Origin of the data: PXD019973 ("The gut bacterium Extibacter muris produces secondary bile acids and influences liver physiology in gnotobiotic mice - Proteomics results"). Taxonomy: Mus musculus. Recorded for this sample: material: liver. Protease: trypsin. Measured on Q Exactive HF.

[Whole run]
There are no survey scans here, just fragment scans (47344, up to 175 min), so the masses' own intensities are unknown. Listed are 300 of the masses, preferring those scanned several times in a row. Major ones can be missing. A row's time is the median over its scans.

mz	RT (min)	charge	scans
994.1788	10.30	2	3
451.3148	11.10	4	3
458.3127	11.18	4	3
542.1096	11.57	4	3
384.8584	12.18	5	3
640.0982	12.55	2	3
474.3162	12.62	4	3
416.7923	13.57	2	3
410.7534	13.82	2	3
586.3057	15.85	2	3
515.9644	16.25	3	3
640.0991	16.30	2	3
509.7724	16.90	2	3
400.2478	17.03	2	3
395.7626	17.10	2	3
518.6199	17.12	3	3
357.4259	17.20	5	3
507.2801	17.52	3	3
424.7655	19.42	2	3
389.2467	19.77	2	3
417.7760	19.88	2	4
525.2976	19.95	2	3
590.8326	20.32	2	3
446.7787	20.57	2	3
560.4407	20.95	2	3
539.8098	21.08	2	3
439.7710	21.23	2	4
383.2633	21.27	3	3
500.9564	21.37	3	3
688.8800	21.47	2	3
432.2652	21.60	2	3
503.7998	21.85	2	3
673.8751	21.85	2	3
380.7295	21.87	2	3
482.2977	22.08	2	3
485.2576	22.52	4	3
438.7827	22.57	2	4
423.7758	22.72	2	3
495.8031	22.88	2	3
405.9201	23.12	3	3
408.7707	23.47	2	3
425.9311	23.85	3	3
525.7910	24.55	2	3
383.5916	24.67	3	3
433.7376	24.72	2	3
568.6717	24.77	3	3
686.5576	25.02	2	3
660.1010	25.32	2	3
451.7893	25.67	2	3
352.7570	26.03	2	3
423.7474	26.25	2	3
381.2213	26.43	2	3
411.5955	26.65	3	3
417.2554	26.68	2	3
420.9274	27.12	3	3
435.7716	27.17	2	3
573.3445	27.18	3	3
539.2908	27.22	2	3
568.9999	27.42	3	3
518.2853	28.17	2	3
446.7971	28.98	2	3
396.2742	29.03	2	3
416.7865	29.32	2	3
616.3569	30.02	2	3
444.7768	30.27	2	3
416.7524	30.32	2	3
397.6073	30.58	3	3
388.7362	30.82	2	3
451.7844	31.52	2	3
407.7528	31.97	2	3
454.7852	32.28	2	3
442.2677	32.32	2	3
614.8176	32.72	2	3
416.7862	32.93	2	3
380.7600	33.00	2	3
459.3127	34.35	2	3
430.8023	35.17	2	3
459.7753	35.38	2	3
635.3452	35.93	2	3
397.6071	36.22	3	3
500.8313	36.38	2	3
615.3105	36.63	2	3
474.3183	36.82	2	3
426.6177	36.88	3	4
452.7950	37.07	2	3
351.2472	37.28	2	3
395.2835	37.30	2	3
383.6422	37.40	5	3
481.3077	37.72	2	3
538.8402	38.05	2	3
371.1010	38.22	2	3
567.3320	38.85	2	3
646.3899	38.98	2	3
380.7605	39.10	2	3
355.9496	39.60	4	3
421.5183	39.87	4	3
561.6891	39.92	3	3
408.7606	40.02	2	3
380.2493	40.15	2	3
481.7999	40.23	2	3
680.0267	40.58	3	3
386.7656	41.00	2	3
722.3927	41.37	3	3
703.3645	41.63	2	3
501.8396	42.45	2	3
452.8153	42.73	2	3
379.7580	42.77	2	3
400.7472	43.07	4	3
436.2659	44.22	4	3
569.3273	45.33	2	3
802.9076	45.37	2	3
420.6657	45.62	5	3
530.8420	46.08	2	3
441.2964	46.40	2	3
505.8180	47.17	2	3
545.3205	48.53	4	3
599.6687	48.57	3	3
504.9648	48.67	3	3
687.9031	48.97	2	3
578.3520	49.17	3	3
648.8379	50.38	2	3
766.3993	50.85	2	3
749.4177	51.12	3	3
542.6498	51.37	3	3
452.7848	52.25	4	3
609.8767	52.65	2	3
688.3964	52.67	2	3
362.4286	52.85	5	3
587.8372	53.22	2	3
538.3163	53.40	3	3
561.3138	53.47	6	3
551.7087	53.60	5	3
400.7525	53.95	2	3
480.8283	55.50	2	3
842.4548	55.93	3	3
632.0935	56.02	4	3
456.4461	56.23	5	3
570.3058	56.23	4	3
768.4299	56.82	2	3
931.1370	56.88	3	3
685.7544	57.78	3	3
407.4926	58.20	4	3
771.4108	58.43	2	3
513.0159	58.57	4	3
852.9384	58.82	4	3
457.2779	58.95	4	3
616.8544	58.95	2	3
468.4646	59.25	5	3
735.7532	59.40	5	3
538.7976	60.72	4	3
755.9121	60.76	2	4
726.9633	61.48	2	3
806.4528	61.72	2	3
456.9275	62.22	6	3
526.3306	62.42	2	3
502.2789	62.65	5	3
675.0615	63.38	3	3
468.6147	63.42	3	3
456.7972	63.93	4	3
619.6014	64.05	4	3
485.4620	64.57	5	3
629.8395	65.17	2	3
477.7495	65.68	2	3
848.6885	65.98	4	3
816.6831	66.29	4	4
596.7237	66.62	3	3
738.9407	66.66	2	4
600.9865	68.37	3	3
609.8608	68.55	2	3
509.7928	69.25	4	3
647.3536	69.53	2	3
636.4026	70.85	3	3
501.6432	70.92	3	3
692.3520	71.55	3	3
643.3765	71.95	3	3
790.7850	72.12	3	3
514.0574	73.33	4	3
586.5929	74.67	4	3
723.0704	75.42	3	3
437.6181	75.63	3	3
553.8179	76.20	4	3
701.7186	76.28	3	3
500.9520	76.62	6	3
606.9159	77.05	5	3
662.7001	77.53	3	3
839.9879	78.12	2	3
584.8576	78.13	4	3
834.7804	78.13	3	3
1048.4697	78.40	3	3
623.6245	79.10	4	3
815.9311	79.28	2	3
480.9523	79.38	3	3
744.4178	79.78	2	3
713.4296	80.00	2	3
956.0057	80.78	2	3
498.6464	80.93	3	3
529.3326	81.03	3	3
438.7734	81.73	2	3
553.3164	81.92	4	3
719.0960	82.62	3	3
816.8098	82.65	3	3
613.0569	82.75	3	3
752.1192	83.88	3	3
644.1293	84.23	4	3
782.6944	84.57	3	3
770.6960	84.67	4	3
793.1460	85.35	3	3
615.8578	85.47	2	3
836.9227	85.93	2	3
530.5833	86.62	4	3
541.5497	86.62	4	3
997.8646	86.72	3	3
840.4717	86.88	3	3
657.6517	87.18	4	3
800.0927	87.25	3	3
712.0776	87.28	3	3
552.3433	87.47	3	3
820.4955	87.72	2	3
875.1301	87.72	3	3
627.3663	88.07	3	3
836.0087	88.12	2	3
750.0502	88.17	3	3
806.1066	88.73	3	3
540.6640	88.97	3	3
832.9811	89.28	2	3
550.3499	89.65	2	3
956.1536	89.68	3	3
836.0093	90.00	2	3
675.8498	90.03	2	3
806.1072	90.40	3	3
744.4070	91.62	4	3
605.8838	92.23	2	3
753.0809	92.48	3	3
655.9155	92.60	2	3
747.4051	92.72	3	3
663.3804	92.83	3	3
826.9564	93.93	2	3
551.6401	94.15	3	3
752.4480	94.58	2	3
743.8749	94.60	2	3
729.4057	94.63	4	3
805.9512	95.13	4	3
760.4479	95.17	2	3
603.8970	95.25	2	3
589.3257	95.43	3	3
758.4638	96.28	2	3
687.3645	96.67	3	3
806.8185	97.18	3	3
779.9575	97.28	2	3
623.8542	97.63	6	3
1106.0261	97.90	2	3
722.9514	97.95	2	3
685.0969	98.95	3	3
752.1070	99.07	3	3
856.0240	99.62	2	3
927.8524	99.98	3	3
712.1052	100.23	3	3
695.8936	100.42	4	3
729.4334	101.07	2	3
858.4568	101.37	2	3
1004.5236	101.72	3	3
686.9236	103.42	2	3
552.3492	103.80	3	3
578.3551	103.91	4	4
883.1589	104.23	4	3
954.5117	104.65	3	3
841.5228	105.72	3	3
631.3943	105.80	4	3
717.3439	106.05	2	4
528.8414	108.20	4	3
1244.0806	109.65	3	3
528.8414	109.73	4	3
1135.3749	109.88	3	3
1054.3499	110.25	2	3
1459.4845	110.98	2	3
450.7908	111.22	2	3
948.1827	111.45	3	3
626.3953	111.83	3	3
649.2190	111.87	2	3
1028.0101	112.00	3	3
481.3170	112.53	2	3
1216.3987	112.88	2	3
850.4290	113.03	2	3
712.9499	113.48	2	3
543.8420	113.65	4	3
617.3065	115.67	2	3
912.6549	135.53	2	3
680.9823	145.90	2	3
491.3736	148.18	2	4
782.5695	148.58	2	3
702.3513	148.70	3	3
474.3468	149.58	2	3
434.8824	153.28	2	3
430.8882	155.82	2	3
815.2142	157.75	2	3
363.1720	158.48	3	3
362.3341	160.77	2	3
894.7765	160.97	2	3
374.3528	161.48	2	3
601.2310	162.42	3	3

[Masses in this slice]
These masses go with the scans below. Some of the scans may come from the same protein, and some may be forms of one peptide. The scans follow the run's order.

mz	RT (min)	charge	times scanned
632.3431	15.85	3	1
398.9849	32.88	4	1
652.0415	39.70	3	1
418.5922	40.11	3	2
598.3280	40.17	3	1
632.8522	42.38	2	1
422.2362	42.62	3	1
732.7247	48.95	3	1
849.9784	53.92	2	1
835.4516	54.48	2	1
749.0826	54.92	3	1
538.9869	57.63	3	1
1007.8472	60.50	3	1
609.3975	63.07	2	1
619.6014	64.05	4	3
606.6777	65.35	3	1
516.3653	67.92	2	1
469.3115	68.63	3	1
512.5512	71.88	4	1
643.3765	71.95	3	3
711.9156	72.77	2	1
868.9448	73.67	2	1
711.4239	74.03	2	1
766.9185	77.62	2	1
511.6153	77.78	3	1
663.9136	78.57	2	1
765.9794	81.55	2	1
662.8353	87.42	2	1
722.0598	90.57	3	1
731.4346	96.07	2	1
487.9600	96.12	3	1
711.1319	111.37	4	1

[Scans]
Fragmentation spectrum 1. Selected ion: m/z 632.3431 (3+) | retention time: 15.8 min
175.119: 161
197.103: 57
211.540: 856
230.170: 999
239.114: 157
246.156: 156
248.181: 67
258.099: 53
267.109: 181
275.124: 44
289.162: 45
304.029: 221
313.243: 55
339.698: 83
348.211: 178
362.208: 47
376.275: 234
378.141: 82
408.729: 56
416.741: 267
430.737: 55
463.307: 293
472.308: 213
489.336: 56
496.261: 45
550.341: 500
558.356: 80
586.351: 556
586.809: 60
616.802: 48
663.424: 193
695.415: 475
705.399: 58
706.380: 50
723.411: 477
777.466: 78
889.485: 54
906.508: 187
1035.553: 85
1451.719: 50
First choice: K[TMT6plex]NNHHEENISSK[TMT6plex]
How sure: 0.60
Alternative assignments: [TMT6plex]-KNNHHEENISSK[TMT6plex] (0.40)
Too few site-determining ions to place the modification firmly.
Source protein: Spectrin alpha chain, non-erythrocytic 1 (Sptan1, P16546)
Assigned peaks, assuming the first:
230.170	whole tag
239.114	internal HE-CO
267.109	internal HE
275.124	internal HH
362.208	b4^2
376.275	y1
430.737	b5^2
463.307	y2
472.308	b2
550.341	y3
558.356	a3
586.351	b3
586.809	y8^2
616.802	b8^2
663.424	y4
695.415	a4
705.399	b4-H2O
706.380	b4-NH3
723.411	b4
777.466	y5
889.485	y6-NH3
906.508	y6
1035.553	y7

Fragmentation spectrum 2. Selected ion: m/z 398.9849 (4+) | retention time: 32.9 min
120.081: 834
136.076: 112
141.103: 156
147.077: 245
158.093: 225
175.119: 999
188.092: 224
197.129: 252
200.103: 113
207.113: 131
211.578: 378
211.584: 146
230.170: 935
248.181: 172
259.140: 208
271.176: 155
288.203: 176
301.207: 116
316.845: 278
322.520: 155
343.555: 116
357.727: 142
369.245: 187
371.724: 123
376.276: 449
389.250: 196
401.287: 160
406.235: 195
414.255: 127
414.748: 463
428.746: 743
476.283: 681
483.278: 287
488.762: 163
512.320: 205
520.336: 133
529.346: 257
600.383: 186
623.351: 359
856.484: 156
First choice: [TMT6plex]-RLENNHAQLLR
How sure: 0.99
Source protein: Caveolae-associated protein 2 (Cavin2, Q63918)
Assigned peaks:
158.093	y1-NH3
175.119	y1
230.170	whole tag
271.176	y2-NH3
288.203	y2
371.724	b4^2
401.287	y3
428.746	b5^2
488.762	b6-NH3^2
512.320	y4-NH3
529.346	y4
600.383	y5
856.484	b5

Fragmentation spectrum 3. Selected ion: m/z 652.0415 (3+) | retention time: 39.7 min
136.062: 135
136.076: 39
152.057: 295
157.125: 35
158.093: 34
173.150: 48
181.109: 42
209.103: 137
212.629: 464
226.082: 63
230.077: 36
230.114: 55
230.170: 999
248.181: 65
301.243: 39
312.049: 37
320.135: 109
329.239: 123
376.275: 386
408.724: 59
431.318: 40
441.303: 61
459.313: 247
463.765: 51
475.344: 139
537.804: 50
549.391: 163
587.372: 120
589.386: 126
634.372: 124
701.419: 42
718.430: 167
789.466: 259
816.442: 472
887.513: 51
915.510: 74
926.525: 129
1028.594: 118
First choice: K[TMT6plex]TQNDVLHAENVK[TMT6plex]
How sure: 0.95
Alternative assignments: [TMT6plex]-KTQNDVLHAENVK[TMT6plex] (0.05)
Too few site-determining ions to place the modification firmly.
Source protein: Radixin (Rdx, P26043)
Assigned peaks, assuming the first:
181.109	internal HA-CO
209.103	internal HA
230.077	internal ND
230.114	internal TQ
230.170	whole tag
376.275	y1
408.724	b5^2
431.318	a2
441.303	b2-H2O
459.313	b2
463.765	y6^2
475.344	y2
587.372	b3
589.386	y3
701.419	b4
718.430	y4
789.466	y5
816.442	b5
887.513	a6
915.510	b6
926.525	y6
1028.594	b7

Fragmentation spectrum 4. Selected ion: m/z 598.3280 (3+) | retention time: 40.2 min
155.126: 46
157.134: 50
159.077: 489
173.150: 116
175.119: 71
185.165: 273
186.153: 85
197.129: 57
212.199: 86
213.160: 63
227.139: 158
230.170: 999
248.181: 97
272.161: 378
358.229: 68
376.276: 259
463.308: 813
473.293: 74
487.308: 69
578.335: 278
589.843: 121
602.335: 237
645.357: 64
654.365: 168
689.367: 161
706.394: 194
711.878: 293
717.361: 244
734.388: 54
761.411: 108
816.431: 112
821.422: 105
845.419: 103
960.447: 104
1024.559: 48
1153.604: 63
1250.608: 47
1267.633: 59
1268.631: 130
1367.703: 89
First choice: SALVDEK[TMT6plex]DQDSK[TMT6plex]
How sure: 0.99
Source protein: Glutaredoxin-related protein 5, mitochondrial (Glrx5, Q80Y14)
Assigned peaks:
159.077	b2
185.165	internal LV-CO
213.160	internal LV
230.170	whole tag
272.161	b3
376.276	y1
463.308	y2
473.293	internal K[TMT6plex]D
487.308	internal EK[TMT6plex]
578.335	y3
589.843	y6^2
602.335	internal DEK[TMT6plex]
645.357	y7-H2O^2
654.365	y7^2
689.367	y4-NH3
706.394	y4
711.878	y8^2
717.361	internal DEK[TMT6plex]D
761.411	y9^2
821.422	y5

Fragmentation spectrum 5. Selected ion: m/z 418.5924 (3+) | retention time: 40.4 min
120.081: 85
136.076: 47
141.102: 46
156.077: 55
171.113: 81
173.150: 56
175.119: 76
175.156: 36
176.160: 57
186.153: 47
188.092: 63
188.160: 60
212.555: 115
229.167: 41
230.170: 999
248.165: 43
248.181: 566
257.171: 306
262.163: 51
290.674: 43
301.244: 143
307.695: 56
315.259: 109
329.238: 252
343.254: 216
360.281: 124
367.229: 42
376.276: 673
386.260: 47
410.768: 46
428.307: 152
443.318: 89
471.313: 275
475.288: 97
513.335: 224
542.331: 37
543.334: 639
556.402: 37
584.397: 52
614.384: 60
First choice: [TMT6plex]-VVDPTHK[TMT6plex]
How sure: 0.99
Source protein: Alpha-1-antitrypsin 1-4 (Serpina1d, Q00897) (or a close relative)
Assigned peaks:
230.170	whole tag
257.171	y2^2
301.244	a1
307.695	y3^2
329.238	b1
376.276	y1
428.307	b2
513.335	y2
543.334	b3
614.384	y3

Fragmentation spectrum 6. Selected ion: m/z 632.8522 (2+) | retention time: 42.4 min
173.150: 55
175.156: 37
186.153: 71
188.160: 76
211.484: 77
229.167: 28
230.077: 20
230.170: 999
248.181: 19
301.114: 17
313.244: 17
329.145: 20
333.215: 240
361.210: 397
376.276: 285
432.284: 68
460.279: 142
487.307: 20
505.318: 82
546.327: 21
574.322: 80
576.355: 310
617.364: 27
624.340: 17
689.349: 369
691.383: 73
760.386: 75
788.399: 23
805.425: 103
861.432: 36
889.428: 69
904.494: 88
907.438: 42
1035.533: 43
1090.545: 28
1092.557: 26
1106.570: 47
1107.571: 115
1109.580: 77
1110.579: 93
First choice: [TMT6plex]-MVNDAEK[TMT6plex]
How sure: 0.99
Source protein: Endoplasmic reticulum chaperone BiP (Hspa5, P20029)
Assigned peaks:
230.077	internal ND
230.170	whole tag
301.114	internal NDA
329.145	internal VND
333.215	a1
361.210	b1
376.276	y1
432.284	a2
460.279	b2
487.307	y2-H2O
505.318	y2
546.327	a3
574.322	b3
576.355	y3
624.340	precursor-NH3^2
689.349	b4
691.383	y4
760.386	b5
788.399	y5-NH3
805.425	y5
861.432	a6
889.428	b6
904.494	y6

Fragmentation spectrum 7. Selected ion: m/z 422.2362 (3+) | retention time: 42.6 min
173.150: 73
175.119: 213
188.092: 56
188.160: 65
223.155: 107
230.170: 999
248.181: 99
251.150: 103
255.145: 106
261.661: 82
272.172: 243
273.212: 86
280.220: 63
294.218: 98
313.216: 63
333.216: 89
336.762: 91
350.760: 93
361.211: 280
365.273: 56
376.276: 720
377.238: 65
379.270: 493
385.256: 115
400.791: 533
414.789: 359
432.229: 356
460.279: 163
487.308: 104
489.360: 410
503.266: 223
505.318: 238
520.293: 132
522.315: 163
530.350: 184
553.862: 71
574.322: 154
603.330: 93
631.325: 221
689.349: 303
Same neutral mass as scan 6, in a different charge state and at about the same time. Recurring here: that scan's b1, b2, b3, b4, y1 and y2.
First choice: [TMT6plex]-MVNDAEK[TMT6plex]
How sure: 0.99
Source protein: Endoplasmic reticulum chaperone BiP (Hspa5, P20029)
Assigned peaks:
230.170	whole tag
333.216	a1
361.211	b1
376.276	y1
460.279	b2
487.308	y2-H2O
505.318	y2
574.322	b3
689.349	b4

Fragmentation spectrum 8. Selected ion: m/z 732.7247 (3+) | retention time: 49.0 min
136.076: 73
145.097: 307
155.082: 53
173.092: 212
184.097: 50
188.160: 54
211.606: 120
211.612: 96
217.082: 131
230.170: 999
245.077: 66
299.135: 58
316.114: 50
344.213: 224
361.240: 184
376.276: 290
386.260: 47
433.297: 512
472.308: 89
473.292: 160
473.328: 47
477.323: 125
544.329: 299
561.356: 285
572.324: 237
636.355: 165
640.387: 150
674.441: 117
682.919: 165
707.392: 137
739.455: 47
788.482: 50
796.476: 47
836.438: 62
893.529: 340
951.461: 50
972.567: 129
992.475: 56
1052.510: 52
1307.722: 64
First choice: TATDEAYK[TMT6plex]DPSNLQGK[TMT6plex]
How sure: 0.90
Source protein: Spectrin alpha chain, non-erythrocytic 1 (Sptan1, P16546)
Assigned peaks:
136.076	imm. Y
145.097	a2
155.082	b2-H2O
173.092	b2
230.170	whole tag
299.135	internal PSN
316.114	internal DEA
376.276	y1
433.297	y2
544.329	y3-NH3
561.356	y3
636.355	internal YK[TMT6plex]D
674.441	y4
707.392	internal AYK[TMT6plex]D
788.482	y5
972.567	y7

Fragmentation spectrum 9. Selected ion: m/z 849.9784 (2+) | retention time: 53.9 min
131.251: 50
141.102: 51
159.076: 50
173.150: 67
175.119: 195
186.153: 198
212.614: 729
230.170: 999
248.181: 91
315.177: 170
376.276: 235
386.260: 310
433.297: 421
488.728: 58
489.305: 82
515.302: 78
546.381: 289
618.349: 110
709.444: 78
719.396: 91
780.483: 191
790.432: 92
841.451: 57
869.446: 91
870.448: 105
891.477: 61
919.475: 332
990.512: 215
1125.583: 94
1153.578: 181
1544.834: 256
First choice: MK[TMT6plex]ETAEAYLGK[TMT6plex]
How sure: 0.99
Source protein: Endoplasmic reticulum chaperone BiP (Hspa5, P20029)
Assigned peaks:
230.170	whole tag
376.276	y1
433.297	y2
489.305	b2
546.381	y3
618.349	b3
709.444	y4
719.396	b4
780.483	y5
790.432	b5
891.477	a6
919.475	b6
990.512	b7
1125.583	a8
1153.578	b8

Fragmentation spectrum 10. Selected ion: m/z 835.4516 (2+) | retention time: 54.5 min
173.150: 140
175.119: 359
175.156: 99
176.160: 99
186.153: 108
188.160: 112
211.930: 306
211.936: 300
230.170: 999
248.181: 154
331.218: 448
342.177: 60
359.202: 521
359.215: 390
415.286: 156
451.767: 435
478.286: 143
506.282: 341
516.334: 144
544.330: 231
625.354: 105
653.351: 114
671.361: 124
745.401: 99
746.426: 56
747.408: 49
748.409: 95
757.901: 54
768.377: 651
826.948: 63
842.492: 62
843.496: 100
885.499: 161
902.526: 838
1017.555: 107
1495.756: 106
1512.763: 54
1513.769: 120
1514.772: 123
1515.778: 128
First choice: [TMT6plex]-EFFN[Deamidated]GK[TMT6plex]EPSR
How sure: 0.99
Source protein: Endoplasmic reticulum chaperone BiP (Hspa5, P20029)
Assigned peaks:
175.119	y1
230.170	whole tag
331.218	a1
342.177	y3-NH3
359.202	y3
359.215	b1
415.286	internal GK[TMT6plex]
451.767	y6^2
478.286	a2
506.282	b2
544.330	internal GK[TMT6plex]E
625.354	a3
653.351	b3
768.377	b4
885.499	y6-NH3
902.526	y6
1017.555	y7

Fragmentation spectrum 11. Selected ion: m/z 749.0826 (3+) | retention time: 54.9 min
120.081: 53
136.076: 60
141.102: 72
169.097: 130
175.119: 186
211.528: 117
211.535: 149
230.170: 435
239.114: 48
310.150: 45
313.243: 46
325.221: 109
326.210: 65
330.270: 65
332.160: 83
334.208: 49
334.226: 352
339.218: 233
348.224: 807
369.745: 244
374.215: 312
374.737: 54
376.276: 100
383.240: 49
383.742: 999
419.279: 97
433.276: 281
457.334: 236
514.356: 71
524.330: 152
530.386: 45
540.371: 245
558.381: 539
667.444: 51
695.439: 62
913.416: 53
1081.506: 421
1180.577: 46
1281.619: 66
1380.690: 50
First choice: [TMT6plex]-KVTHAVVTVPAYFNDAQR
How sure: 0.95
Source protein: Endoplasmic reticulum chaperone BiP (Hspa5, P20029)
Assigned peaks:
120.081	imm. F
136.076	imm. Y
141.102	internal PA-CO
169.097	internal PA
175.119	y1
230.170	whole tag
239.114	internal TH
310.150	internal THA
330.270	a1
332.160	internal PAY
339.218	b4-H2O^2
348.224	b4^2
374.215	y3
374.737	b5-H2O^2
383.742	b5^2
433.276	b6^2
457.334	b2
524.330	b8-H2O^2
530.386	a3
540.371	b3-H2O
558.381	b3
667.444	a4
695.439	b4
913.416	y7
1081.506	y9
1180.577	y10
1281.619	y11
1380.690	y12

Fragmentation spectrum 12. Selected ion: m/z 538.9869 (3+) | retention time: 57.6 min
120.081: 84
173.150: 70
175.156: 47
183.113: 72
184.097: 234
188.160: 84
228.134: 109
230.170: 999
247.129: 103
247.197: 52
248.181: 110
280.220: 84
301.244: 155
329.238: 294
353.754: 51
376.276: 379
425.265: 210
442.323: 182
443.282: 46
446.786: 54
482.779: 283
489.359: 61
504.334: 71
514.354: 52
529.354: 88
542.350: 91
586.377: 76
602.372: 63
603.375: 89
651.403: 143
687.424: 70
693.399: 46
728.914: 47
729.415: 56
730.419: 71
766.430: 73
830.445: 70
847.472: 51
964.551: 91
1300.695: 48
First choice: [TMT6plex]-K[TMT6plex]FDDFQK[TMT6plex]
How sure: 0.99
Source protein: Spectrin alpha chain, non-erythrocytic 1 (Sptan1, P16546)
Assigned peaks:
120.081	imm. F
230.170	whole tag
376.276	y1
425.265	b3^2
482.779	b4^2
504.334	y2
651.403	y3
766.430	y4
964.551	b4

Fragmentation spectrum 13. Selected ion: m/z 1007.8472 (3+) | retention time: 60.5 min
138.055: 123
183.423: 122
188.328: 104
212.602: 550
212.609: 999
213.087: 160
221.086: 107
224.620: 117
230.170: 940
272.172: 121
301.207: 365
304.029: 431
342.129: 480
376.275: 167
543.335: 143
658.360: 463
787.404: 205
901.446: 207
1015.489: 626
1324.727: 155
First choice: [TMT6plex]-AIEDEGGNPDEIEVTSEC[Carbamidomethyl]NK[TMT6plex]K[TMT6plex]
How sure: 0.90
Source protein: Scaffold attachment factor B1 (Safb, D3YXK2)
Assigned peaks:
230.170	whole tag
301.207	b1
342.129	internal PDE
376.275	y1
543.335	b3
658.360	b4
787.404	b5
901.446	b7
1015.489	b8
1324.727	y7

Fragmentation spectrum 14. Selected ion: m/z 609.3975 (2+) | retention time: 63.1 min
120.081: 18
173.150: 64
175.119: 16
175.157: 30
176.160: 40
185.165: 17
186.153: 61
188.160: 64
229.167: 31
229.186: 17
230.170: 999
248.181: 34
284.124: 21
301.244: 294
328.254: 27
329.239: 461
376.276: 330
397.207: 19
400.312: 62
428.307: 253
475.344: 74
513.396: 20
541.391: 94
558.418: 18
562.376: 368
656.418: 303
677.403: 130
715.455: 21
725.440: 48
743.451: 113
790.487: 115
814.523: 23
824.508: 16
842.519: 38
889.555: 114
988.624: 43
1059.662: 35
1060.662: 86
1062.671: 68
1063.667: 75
First choice: [TMT6plex]-VVLDSVK[TMT6plex]
How sure: 0.99
Source protein: Tubulin-specific chaperone A (Tbca, P48428)
Assigned peaks:
230.170	whole tag
301.244	a1
329.239	b1
376.276	y1
400.312	a2
428.307	b2
475.344	y2
513.396	a3
541.391	b3
562.376	y3
656.418	b4
677.403	y4
715.455	a5
725.440	b5-H2O
743.451	b5
790.487	y5
814.523	a6
824.508	b6-H2O
842.519	b6
889.555	y6

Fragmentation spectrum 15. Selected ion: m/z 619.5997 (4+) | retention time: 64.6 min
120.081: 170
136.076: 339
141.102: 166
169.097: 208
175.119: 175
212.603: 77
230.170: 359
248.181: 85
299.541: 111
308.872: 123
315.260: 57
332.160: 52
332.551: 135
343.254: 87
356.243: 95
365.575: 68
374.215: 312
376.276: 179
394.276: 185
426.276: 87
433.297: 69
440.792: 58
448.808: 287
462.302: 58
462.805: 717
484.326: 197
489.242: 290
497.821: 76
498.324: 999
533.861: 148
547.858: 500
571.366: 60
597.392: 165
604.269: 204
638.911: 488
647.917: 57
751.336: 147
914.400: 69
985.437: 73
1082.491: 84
First choice: [TMT6plex]-K[TMT6plex]VTHAVVTVPAYFN[Deamidated]DAQR
How sure: 0.99
Source protein: Endoplasmic reticulum chaperone BiP (Hspa5, P20029)
Assigned peaks:
120.081	imm. F
136.076	imm. Y
141.102	internal PA-CO
169.097	internal PA
175.119	y1
230.170	whole tag
308.872	b4^3
332.160	internal PAY
332.551	b5^3
365.575	b6^3
374.215	y3
394.276	b3^2
462.805	b4^2
489.242	y4
498.324	b5^2
547.858	b6^2
597.392	b7^2
604.269	y5
638.911	b8-H2O^2
647.917	b8^2
751.336	y6
914.400	y7
985.437	y8
1082.491	y9

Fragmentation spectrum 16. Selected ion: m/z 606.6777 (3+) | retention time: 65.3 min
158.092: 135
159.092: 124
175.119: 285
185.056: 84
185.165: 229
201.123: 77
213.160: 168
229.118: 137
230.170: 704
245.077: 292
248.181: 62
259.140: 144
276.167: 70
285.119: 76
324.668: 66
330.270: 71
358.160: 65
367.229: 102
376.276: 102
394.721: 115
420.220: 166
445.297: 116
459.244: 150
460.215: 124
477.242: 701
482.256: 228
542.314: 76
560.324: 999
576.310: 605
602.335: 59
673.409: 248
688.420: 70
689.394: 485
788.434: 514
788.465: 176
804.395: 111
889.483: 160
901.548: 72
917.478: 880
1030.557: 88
First choice: K[TMT6plex]SDIDEIVLVGGSTR
How sure: 0.70
Alternative assignments: [TMT6plex]-KSDIDEIVLVGGSTR (0.30)
Too few site-determining ions to place the modification firmly.
Source protein: Endoplasmic reticulum chaperone BiP (Hspa5, P20029)
Assigned peaks, assuming the first:
158.092	y1-NH3
175.119	y1
185.165	internal IV-CO
201.123	internal DI-CO
213.160	internal IV
229.118	internal DI
230.170	whole tag
245.077	internal DE
259.140	y2-NH3
276.167	y2
330.270	a1
358.160	internal IDE
394.721	b5^2
420.220	y4
445.297	b2
459.244	b6^2
460.215	y5-NH3
477.242	y5
542.314	b3-H2O
560.324	b3
576.310	y6
673.409	b4
689.394	y7
788.434	b5
788.465	y8
889.483	a6
901.548	y9
917.478	b6
1030.557	b7

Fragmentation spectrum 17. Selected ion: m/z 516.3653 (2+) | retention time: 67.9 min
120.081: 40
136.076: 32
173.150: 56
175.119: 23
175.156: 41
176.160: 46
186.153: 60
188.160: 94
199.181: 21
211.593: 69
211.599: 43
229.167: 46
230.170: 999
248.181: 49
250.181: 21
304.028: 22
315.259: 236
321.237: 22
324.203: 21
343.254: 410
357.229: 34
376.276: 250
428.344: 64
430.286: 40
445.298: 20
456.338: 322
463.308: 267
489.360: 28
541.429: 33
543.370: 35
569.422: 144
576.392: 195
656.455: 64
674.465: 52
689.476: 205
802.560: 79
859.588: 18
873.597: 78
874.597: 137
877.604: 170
First choice: no peptide assigned

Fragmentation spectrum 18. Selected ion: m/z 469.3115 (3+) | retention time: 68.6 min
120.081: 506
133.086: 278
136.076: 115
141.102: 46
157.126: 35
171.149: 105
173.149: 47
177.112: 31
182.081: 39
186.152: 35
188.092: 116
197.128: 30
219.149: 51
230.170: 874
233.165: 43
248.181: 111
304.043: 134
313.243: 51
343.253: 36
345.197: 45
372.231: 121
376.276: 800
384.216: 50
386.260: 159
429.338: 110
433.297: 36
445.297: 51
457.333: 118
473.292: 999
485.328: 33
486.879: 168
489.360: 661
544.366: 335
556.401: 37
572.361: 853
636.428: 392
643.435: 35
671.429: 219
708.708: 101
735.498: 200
First choice: DK[TMT6plex]VVVFLK[TMT6plex]
How sure: 0.99
Source protein: Glutaredoxin-related protein 5, mitochondrial (Glrx5, Q80Y14)
Assigned peaks:
120.081	imm. F
230.170	whole tag
376.276	y1
429.338	internal K[TMT6plex]V-CO
445.297	a2
457.333	internal K[TMT6plex]V
473.292	b2
489.360	y2
544.366	a3
556.401	internal K[TMT6plex]VV
572.361	b3
636.428	y3
643.435	a4
671.429	b4
735.498	y4

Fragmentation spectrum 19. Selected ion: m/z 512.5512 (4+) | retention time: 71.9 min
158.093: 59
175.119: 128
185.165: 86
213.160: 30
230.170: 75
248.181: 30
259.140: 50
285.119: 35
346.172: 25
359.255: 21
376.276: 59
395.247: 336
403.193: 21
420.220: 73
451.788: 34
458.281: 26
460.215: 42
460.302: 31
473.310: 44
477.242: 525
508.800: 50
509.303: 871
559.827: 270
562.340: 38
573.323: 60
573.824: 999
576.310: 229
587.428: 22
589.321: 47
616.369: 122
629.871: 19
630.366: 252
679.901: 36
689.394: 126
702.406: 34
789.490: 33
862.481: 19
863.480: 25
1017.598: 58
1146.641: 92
First choice: [TMT6plex]-K[TMT6plex]SDIDEIVLVGGSTR
How sure: 0.99
Source protein: Endoplasmic reticulum chaperone BiP (Hspa5, P20029)
Assigned peaks:
158.093	y1-NH3
175.119	y1
185.165	internal IV-CO
213.160	internal IV
230.170	whole tag
259.140	y2-NH3
346.172	y3-NH3
395.247	b3^2
403.193	y4-NH3
420.220	y4
451.788	b4^2
460.215	y5-NH3
477.242	y5
509.303	b5^2
573.824	b6^2
576.310	y6
587.428	b1
630.366	b7^2
679.901	b8^2
689.394	y7
789.490	b3
1017.598	b5
1146.641	b6

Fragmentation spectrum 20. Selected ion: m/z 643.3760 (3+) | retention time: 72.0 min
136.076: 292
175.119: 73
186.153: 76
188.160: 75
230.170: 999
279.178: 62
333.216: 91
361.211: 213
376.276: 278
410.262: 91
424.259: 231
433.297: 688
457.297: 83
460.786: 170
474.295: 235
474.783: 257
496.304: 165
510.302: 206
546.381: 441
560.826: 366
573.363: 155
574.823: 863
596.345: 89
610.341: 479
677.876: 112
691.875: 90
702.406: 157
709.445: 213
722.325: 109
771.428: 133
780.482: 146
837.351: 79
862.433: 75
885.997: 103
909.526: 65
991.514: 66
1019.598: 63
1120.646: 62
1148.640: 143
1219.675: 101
Against scan 9, this peptide measures about 229.16 Da heavier. Shared peaks include scan 9's y1, y2, y3, y4 and y5. Shifted by that mass: scan 9's b5 to 1019.598, b6 to 1148.640, b7 to 1219.675.
First choice: [TMT6plex]-MK[TMT6plex]ETAEAYLGK[TMT6plex]
How sure: 0.99
Source protein: Endoplasmic reticulum chaperone BiP (Hspa5, P20029)
Assigned peaks:
136.076	imm. Y
230.170	whole tag
333.216	a1
361.211	b1
376.276	y1
424.259	b3^2
433.297	y2
474.783	b4^2
510.302	b5^2
546.381	y3
574.823	b6^2
610.341	b7^2
691.875	b8^2
709.445	y4
780.482	y5
909.526	y6
1019.598	b5
1120.646	a6
1148.640	b6
1219.675	b7

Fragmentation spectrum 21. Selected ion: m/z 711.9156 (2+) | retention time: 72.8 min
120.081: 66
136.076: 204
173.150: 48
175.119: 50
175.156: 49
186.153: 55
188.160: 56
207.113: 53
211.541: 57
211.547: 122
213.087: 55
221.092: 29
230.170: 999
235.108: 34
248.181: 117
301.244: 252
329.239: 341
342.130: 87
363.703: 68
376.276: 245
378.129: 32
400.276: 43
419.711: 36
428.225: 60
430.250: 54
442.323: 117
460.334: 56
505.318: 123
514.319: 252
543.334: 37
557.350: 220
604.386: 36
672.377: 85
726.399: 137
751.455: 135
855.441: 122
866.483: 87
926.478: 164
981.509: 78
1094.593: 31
First choice: [TMT6plex]-VIN[Deamidated]DFVEK[TMT6plex]
How sure: 0.99
Source protein: Alpha-1-antitrypsin 1-4 (Serpina1d, Q00897) (or a close relative)
Assigned peaks:
120.081	imm. F
230.170	whole tag
301.244	a1
329.239	b1
376.276	y1
378.129	internal N[Deamidated]DF
442.323	b2
505.318	y2
557.350	b3
604.386	y3
672.377	b4
751.455	y4
866.483	y5
981.509	y6
1094.593	y7

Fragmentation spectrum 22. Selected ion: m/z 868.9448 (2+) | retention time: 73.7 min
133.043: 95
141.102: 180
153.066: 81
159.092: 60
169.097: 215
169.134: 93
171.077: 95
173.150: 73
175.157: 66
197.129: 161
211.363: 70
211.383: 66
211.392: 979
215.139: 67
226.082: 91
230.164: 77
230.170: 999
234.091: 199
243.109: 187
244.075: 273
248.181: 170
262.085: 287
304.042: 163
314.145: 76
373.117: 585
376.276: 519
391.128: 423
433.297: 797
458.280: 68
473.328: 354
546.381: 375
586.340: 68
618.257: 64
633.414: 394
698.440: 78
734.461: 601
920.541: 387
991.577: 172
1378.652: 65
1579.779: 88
First choice: C[Carbamidomethyl]TELNQAWTSLGK[TMT6plex]
How sure: 0.99
Source protein: Spectrin alpha chain, non-erythrocytic 1 (Sptan1, P16546)
Assigned peaks:
133.043	a1
159.092	imm. W
230.170	whole tag
234.091	a2
243.109	internal NQ
244.075	b2-H2O
262.085	b2
314.145	internal NQA
373.117	b3-H2O
376.276	y1
391.128	b3
433.297	y2
546.381	y3
618.257	b5
633.414	y4
734.461	y5
920.541	y6
991.577	y7

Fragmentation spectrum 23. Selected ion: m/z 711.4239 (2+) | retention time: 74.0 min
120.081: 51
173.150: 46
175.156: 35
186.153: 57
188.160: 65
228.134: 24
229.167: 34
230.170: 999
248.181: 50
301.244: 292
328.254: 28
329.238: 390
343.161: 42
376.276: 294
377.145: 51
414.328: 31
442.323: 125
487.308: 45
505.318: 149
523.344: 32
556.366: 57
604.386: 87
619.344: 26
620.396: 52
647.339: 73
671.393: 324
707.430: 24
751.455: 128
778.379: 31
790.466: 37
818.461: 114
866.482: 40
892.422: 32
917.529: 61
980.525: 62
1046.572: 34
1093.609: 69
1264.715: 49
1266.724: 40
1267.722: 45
Relative to scan 21, this peptide measures about 0.98 Da lighter. Recurring here: scan 21's b1, b2, y1, y2, y3, y4 and y5. Moved by the same mass: that scan's b3 to 556.366, b4 to 671.393, y6 to 980.525, y7 to 1093.609.
First choice: [TMT6plex]-VINDFVEK[TMT6plex]
How sure: 0.99
Source protein: Alpha-1-antitrypsin 1-4 (Serpina1d, Q00897) (or a close relative)
Assigned peaks:
120.081	imm. F
228.134	internal IN
230.170	whole tag
301.244	a1
329.238	b1
343.161	internal IND
376.276	y1
377.145	internal NDF
414.328	a2
442.323	b2
487.308	y2-H2O
505.318	y2
556.366	b3
604.386	y3
671.393	b4
751.455	y4
790.466	a5
818.461	b5
866.482	y5
917.529	b6
980.525	y6
1046.572	b7
1093.609	y7

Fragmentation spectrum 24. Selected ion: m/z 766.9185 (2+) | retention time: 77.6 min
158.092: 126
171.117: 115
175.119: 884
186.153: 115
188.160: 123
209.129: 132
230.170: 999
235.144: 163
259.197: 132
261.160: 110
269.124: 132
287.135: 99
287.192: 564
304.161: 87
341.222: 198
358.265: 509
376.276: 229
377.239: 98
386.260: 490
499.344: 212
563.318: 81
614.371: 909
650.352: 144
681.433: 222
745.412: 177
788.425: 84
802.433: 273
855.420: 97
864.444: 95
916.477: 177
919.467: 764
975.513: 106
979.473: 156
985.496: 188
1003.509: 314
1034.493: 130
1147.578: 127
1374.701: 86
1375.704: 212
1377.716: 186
First choice: [TMT6plex]-GVIDMGNSLIER
How sure: 0.99
Source protein: Spectrin alpha chain, non-erythrocytic 1 (Sptan1, P16546)
Assigned peaks:
158.092	y1-NH3
175.119	y1
230.170	whole tag
259.197	a1
287.135	y2-NH3
287.192	b1
304.161	y2
358.265	a2
386.260	b2
499.344	b3
614.371	b4
745.412	b5
788.425	y7
802.433	b6
916.477	b7
919.467	y8
975.513	a8
985.496	b8-H2O
1003.509	b8
1034.493	y9
1147.578	y10
Likely co-fragmented peptide: [TMT6plex]-FWSVDDTQVHTEYSSLR, 3+, precursor 767.04. Ions: b2 563.318, b3 650.352, y7 855.420, b5 864.444, b6 979.473

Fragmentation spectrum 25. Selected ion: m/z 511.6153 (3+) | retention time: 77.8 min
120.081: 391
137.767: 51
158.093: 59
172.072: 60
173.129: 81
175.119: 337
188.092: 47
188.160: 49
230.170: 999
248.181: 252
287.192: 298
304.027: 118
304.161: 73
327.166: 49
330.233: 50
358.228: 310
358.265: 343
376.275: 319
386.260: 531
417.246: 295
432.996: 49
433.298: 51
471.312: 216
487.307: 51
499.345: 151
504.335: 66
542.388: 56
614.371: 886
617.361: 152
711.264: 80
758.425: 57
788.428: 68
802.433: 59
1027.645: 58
Same neutral mass as scan 24, at another charge and at about the same time. Shared peaks include that scan's b1, b2, b3, b4, b6, y1, y2 and y7.
First choice: [TMT6plex]-GVIDMGNSLIER
How sure: 0.99
Source protein: Spectrin alpha chain, non-erythrocytic 1 (Sptan1, P16546)
Assigned peaks:
158.093	y1-NH3
172.072	internal GN
175.119	y1
230.170	whole tag
287.192	b1
304.161	y2
358.265	a2
386.260	b2
417.246	y3
499.345	b3
614.371	b4
617.361	y5
788.428	y7
802.433	b6

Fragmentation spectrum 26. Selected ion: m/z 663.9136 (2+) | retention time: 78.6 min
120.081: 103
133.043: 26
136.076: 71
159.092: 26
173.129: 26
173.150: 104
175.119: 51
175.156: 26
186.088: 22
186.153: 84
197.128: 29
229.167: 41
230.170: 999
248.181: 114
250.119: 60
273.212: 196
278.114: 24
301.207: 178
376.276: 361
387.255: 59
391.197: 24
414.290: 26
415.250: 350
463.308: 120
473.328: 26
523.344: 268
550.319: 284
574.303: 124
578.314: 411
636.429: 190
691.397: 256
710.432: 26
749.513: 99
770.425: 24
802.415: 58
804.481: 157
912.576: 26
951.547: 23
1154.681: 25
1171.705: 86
First choice: [TMT6plex]-ANYILFK[TMT6plex]
How sure: 0.99
Source protein: Alpha-1-antitrypsin 1-4 (Serpina1d, Q00897) (or a close relative)
Assigned peaks:
120.081	imm. F
136.076	imm. Y
230.170	whole tag
250.119	internal NY-CO
273.212	a1
278.114	internal NY
301.207	b1
376.276	y1
387.255	a2
391.197	internal NYI
415.250	b2
523.344	y2
550.319	a3
578.314	b3
636.429	y3
691.397	b4
749.513	y4
804.481	b5
912.576	y5
951.547	b6

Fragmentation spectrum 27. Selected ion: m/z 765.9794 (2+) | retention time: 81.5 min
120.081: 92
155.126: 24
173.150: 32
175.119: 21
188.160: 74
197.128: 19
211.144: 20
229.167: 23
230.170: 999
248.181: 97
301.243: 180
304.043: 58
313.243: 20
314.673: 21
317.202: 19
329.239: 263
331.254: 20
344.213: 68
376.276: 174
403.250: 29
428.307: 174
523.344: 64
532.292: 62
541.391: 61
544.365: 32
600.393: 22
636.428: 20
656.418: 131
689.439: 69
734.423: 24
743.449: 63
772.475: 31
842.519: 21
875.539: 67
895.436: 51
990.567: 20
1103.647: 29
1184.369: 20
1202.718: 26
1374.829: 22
Relative to scan 14, this peptide measures about 313.16 Da heavier. Recurring here: scan 14's b1, b2, b3, b4, b5 and b6. Shifted by that mass: scan 14's y1 to 689.439 (y4 here), y3 to 875.539 (y6 here), y4 to 990.567 (y7 here), y5 to 1103.647 (y8 here), y6 to 1202.718 (y9 here).
First choice: [TMT6plex]-VVLDSVK[TMT6plex]LEA
How sure: 0.95
Source protein: Tubulin-specific chaperone A (Tbca, P48428)
Assigned peaks:
230.170	whole tag
301.243	a1
329.239	b1
428.307	b2
541.391	b3
544.365	internal SVK[TMT6plex]
600.393	b7^2
656.418	b4
689.439	y4
743.449	b5
842.519	b6
875.539	y6
990.567	y7
1103.647	y8
1202.718	y9

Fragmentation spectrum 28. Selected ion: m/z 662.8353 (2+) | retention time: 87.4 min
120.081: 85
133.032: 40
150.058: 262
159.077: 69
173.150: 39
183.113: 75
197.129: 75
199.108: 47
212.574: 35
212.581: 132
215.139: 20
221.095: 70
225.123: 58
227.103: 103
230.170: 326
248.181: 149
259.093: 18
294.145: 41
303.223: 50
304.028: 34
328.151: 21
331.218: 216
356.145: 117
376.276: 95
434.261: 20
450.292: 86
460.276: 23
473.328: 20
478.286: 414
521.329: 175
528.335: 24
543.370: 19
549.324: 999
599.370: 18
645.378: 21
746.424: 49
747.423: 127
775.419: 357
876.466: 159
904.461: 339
First choice: [TMT6plex]-TFAPEEISAM
How sure: 0.99
Source protein: Endoplasmic reticulum chaperone BiP (Hspa5, P20029)
Assigned peaks:
120.081	imm. F
150.058	y1
159.077	internal SA
199.108	internal PE-CO
221.095	y2
227.103	internal PE
230.170	whole tag
259.093	internal EE
303.223	a1
331.218	b1
356.145	internal PEE
450.292	a2
460.276	b2-H2O
478.286	b2
521.329	a3
549.324	b3
747.423	a5
775.419	b5
876.466	a6
904.461	b6

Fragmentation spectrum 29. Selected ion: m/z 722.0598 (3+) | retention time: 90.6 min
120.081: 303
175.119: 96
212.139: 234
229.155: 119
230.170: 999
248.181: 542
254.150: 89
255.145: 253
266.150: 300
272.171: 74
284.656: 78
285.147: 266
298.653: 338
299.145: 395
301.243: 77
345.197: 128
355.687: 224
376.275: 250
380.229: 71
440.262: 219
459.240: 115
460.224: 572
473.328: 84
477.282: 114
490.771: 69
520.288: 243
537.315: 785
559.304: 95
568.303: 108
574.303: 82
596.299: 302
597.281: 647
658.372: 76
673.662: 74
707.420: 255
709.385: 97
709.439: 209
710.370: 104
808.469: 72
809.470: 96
First choice: [TMT6plex]-DN[Deamidated]HLLGTFDLTGIPPAPR
How sure: 0.98
Source protein: Endoplasmic reticulum chaperone BiP (Hspa5, P20029)
Assigned peaks:
120.081	imm. F
175.119	y1
230.170	whole tag
255.145	y2-NH3
266.150	internal PPA
272.171	y2
299.145	b3^2
345.197	b1
355.687	b4^2
440.262	y4
460.224	b2
520.288	y5-NH3
537.315	y5
597.281	b3
707.420	y7
710.370	b4
808.469	y8

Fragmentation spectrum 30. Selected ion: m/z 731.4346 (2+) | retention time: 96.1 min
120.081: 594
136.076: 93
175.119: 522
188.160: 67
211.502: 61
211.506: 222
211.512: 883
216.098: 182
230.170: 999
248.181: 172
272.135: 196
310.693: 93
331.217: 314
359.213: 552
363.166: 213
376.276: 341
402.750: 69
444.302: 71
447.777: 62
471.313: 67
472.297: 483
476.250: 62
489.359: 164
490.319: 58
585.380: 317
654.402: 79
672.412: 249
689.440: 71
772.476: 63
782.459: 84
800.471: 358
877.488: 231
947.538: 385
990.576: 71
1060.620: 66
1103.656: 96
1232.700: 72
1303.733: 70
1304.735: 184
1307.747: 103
First choice: [TMT6plex]-ELISQFLLNR
How sure: 0.99
Source protein: Alpha-1-antitrypsin 1-4 (Serpina1d, Q00897)
Assigned peaks:
120.081	imm. F
175.119	y1
216.098	internal SQ
230.170	whole tag
272.135	y2-NH3
331.217	a1
359.213	b1
363.166	internal SQF
444.302	a2
472.297	b2
476.250	internal ISQF
585.380	b3
654.402	b4-H2O
672.412	b4
772.476	a5
782.459	b5-H2O
800.471	b5
877.488	y7
947.538	b6
990.576	y8
1060.620	b7
1103.656	y9

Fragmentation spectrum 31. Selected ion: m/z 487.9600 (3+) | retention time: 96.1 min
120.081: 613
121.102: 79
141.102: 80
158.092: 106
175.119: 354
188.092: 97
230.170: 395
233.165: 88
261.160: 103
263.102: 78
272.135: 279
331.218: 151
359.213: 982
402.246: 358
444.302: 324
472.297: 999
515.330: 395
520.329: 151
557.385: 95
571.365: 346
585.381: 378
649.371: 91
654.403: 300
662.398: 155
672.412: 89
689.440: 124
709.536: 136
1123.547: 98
Same neutral mass as scan 30, at another charge and at about the same time. The peaks in common include that scan's b1, b2, b3, b4 and y1.
First choice: [TMT6plex]-ELISQFLLNR
How sure: 0.99
Source protein: Alpha-1-antitrypsin 1-4 (Serpina1d, Q00897)
Assigned peaks:
120.081	imm. F
158.092	y1-NH3
175.119	y1
230.170	whole tag
233.165	internal FL-CO
261.160	internal FL
272.135	y2-NH3
331.218	a1
359.213	b1
402.246	y3
444.302	a2
472.297	b2
515.330	y4
557.385	a3
585.381	b3
654.403	b4-H2O
662.398	y5
672.412	b4

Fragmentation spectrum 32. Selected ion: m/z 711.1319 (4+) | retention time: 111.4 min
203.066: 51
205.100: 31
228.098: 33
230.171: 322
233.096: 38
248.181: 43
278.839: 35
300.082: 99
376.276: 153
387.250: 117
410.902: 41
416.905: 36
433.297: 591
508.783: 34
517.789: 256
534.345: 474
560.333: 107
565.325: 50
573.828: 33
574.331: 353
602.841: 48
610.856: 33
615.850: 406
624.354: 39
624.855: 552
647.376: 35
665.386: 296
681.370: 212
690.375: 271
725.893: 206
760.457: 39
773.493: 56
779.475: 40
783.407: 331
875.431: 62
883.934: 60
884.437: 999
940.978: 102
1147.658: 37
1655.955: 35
First choice: unidentified

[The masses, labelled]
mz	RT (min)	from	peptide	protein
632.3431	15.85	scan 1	K[TMT6plex]NNHHEENISSK[TMT6plex] (site uncertain)	Sptan1
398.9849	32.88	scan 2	[TMT6plex]-RLENNHAQLLR	Cavin2
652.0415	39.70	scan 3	K[TMT6plex]TQNDVLHAENVK[TMT6plex] (site uncertain)	Rdx
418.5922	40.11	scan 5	[TMT6plex]-VVDPTHK[TMT6plex]	Serpina1d (or a close relative)
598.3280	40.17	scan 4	SALVDEK[TMT6plex]DQDSK[TMT6plex]	Glrx5
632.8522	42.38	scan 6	[TMT6plex]-MVNDAEK[TMT6plex]	Hspa5
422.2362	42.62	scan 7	[TMT6plex]-MVNDAEK[TMT6plex]	Hspa5
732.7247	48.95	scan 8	TATDEAYK[TMT6plex]DPSNLQGK[TMT6plex]	Sptan1
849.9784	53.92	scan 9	MK[TMT6plex]ETAEAYLGK[TMT6plex]	Hspa5
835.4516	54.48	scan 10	[TMT6plex]-EFFN[Deamidated]GK[TMT6plex]EPSR	Hspa5
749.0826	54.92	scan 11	[TMT6plex]-KVTHAVVTVPAYFNDAQR	Hspa5
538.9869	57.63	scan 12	[TMT6plex]-K[TMT6plex]FDDFQK[TMT6plex]	Sptan1
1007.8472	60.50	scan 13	[TMT6plex]-AIEDEGGNPDEIEVTSEC[Carbamidomethyl]NK[TMT6plex]K[TMT6plex]	Safb
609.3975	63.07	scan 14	[TMT6plex]-VVLDSVK[TMT6plex]	Tbca
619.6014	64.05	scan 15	[TMT6plex]-K[TMT6plex]VTHAVVTVPAYFN[Deamidated]DAQR	Hspa5
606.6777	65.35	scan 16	K[TMT6plex]SDIDEIVLVGGSTR (site uncertain)	Hspa5
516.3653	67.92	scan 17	unknown	-
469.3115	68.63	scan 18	DK[TMT6plex]VVVFLK[TMT6plex]	Glrx5
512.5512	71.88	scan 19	[TMT6plex]-K[TMT6plex]SDIDEIVLVGGSTR	Hspa5
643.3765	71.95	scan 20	[TMT6plex]-MK[TMT6plex]ETAEAYLGK[TMT6plex]	Hspa5
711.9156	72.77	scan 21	[TMT6plex]-VIN[Deamidated]DFVEK[TMT6plex]	Serpina1d (or a close relative)
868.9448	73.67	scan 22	C[Carbamidomethyl]TELNQAWTSLGK[TMT6plex]	Sptan1
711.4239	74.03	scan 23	[TMT6plex]-VINDFVEK[TMT6plex]	Serpina1d (or a close relative)
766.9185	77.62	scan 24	[TMT6plex]-GVIDMGNSLIER	Sptan1
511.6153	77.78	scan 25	[TMT6plex]-GVIDMGNSLIER	Sptan1
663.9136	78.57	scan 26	[TMT6plex]-ANYILFK[TMT6plex]	Serpina1d (or a close relative)
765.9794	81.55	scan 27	[TMT6plex]-VVLDSVK[TMT6plex]LEA	Tbca
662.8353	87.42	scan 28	[TMT6plex]-TFAPEEISAM	Hspa5
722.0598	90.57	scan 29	[TMT6plex]-DN[Deamidated]HLLGTFDLTGIPPAPR	Hspa5
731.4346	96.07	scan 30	[TMT6plex]-ELISQFLLNR	Serpina1d
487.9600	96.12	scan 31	[TMT6plex]-ELISQFLLNR	Serpina1d
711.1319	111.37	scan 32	unknown	-

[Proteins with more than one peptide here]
- Scans 1, 8, 12, 22, 24 and 25: 5 peptides of Spectrin alpha chain, non-erythrocytic 1 (Sptan1, P16546). These scans cover residues 595-610, 1132-1138, 1314-1326, 1608-1619 and 1939-1950 of its 2472 residues.
- Scans 4 and 18: 2 peptides of Glutaredoxin-related protein 5, mitochondrial (Glrx5, Q80Y14). These scans cover residues 48-55 and 141-152 of its 152 residues.
- Scans 5, 21, 23, 26, 30 and 31: 4 peptides of Alpha-1-antitrypsin 1-4 (Serpina1d, Q00897). These scans cover residues 174-181, 203-209, 288-297 and 407-413 of its 413 residues. 3 of the peptides could also come from a close relative.
- Scans 6, 7, 9, 10, 11, 15, 16, 19, 20, 28 and 29: 7 peptides of Endoplasmic reticulum chaperone BiP (Hspa5, P20029). These scans cover residues 140-149, 154-182, 354-368, 378-387, 476-493 and 542-548 of its 655 residues.
- Scans 14 and 27: 2 peptides of Tubulin-specific chaperone A (Tbca, P48428). These scans cover residues 99-108 of its 108 residues.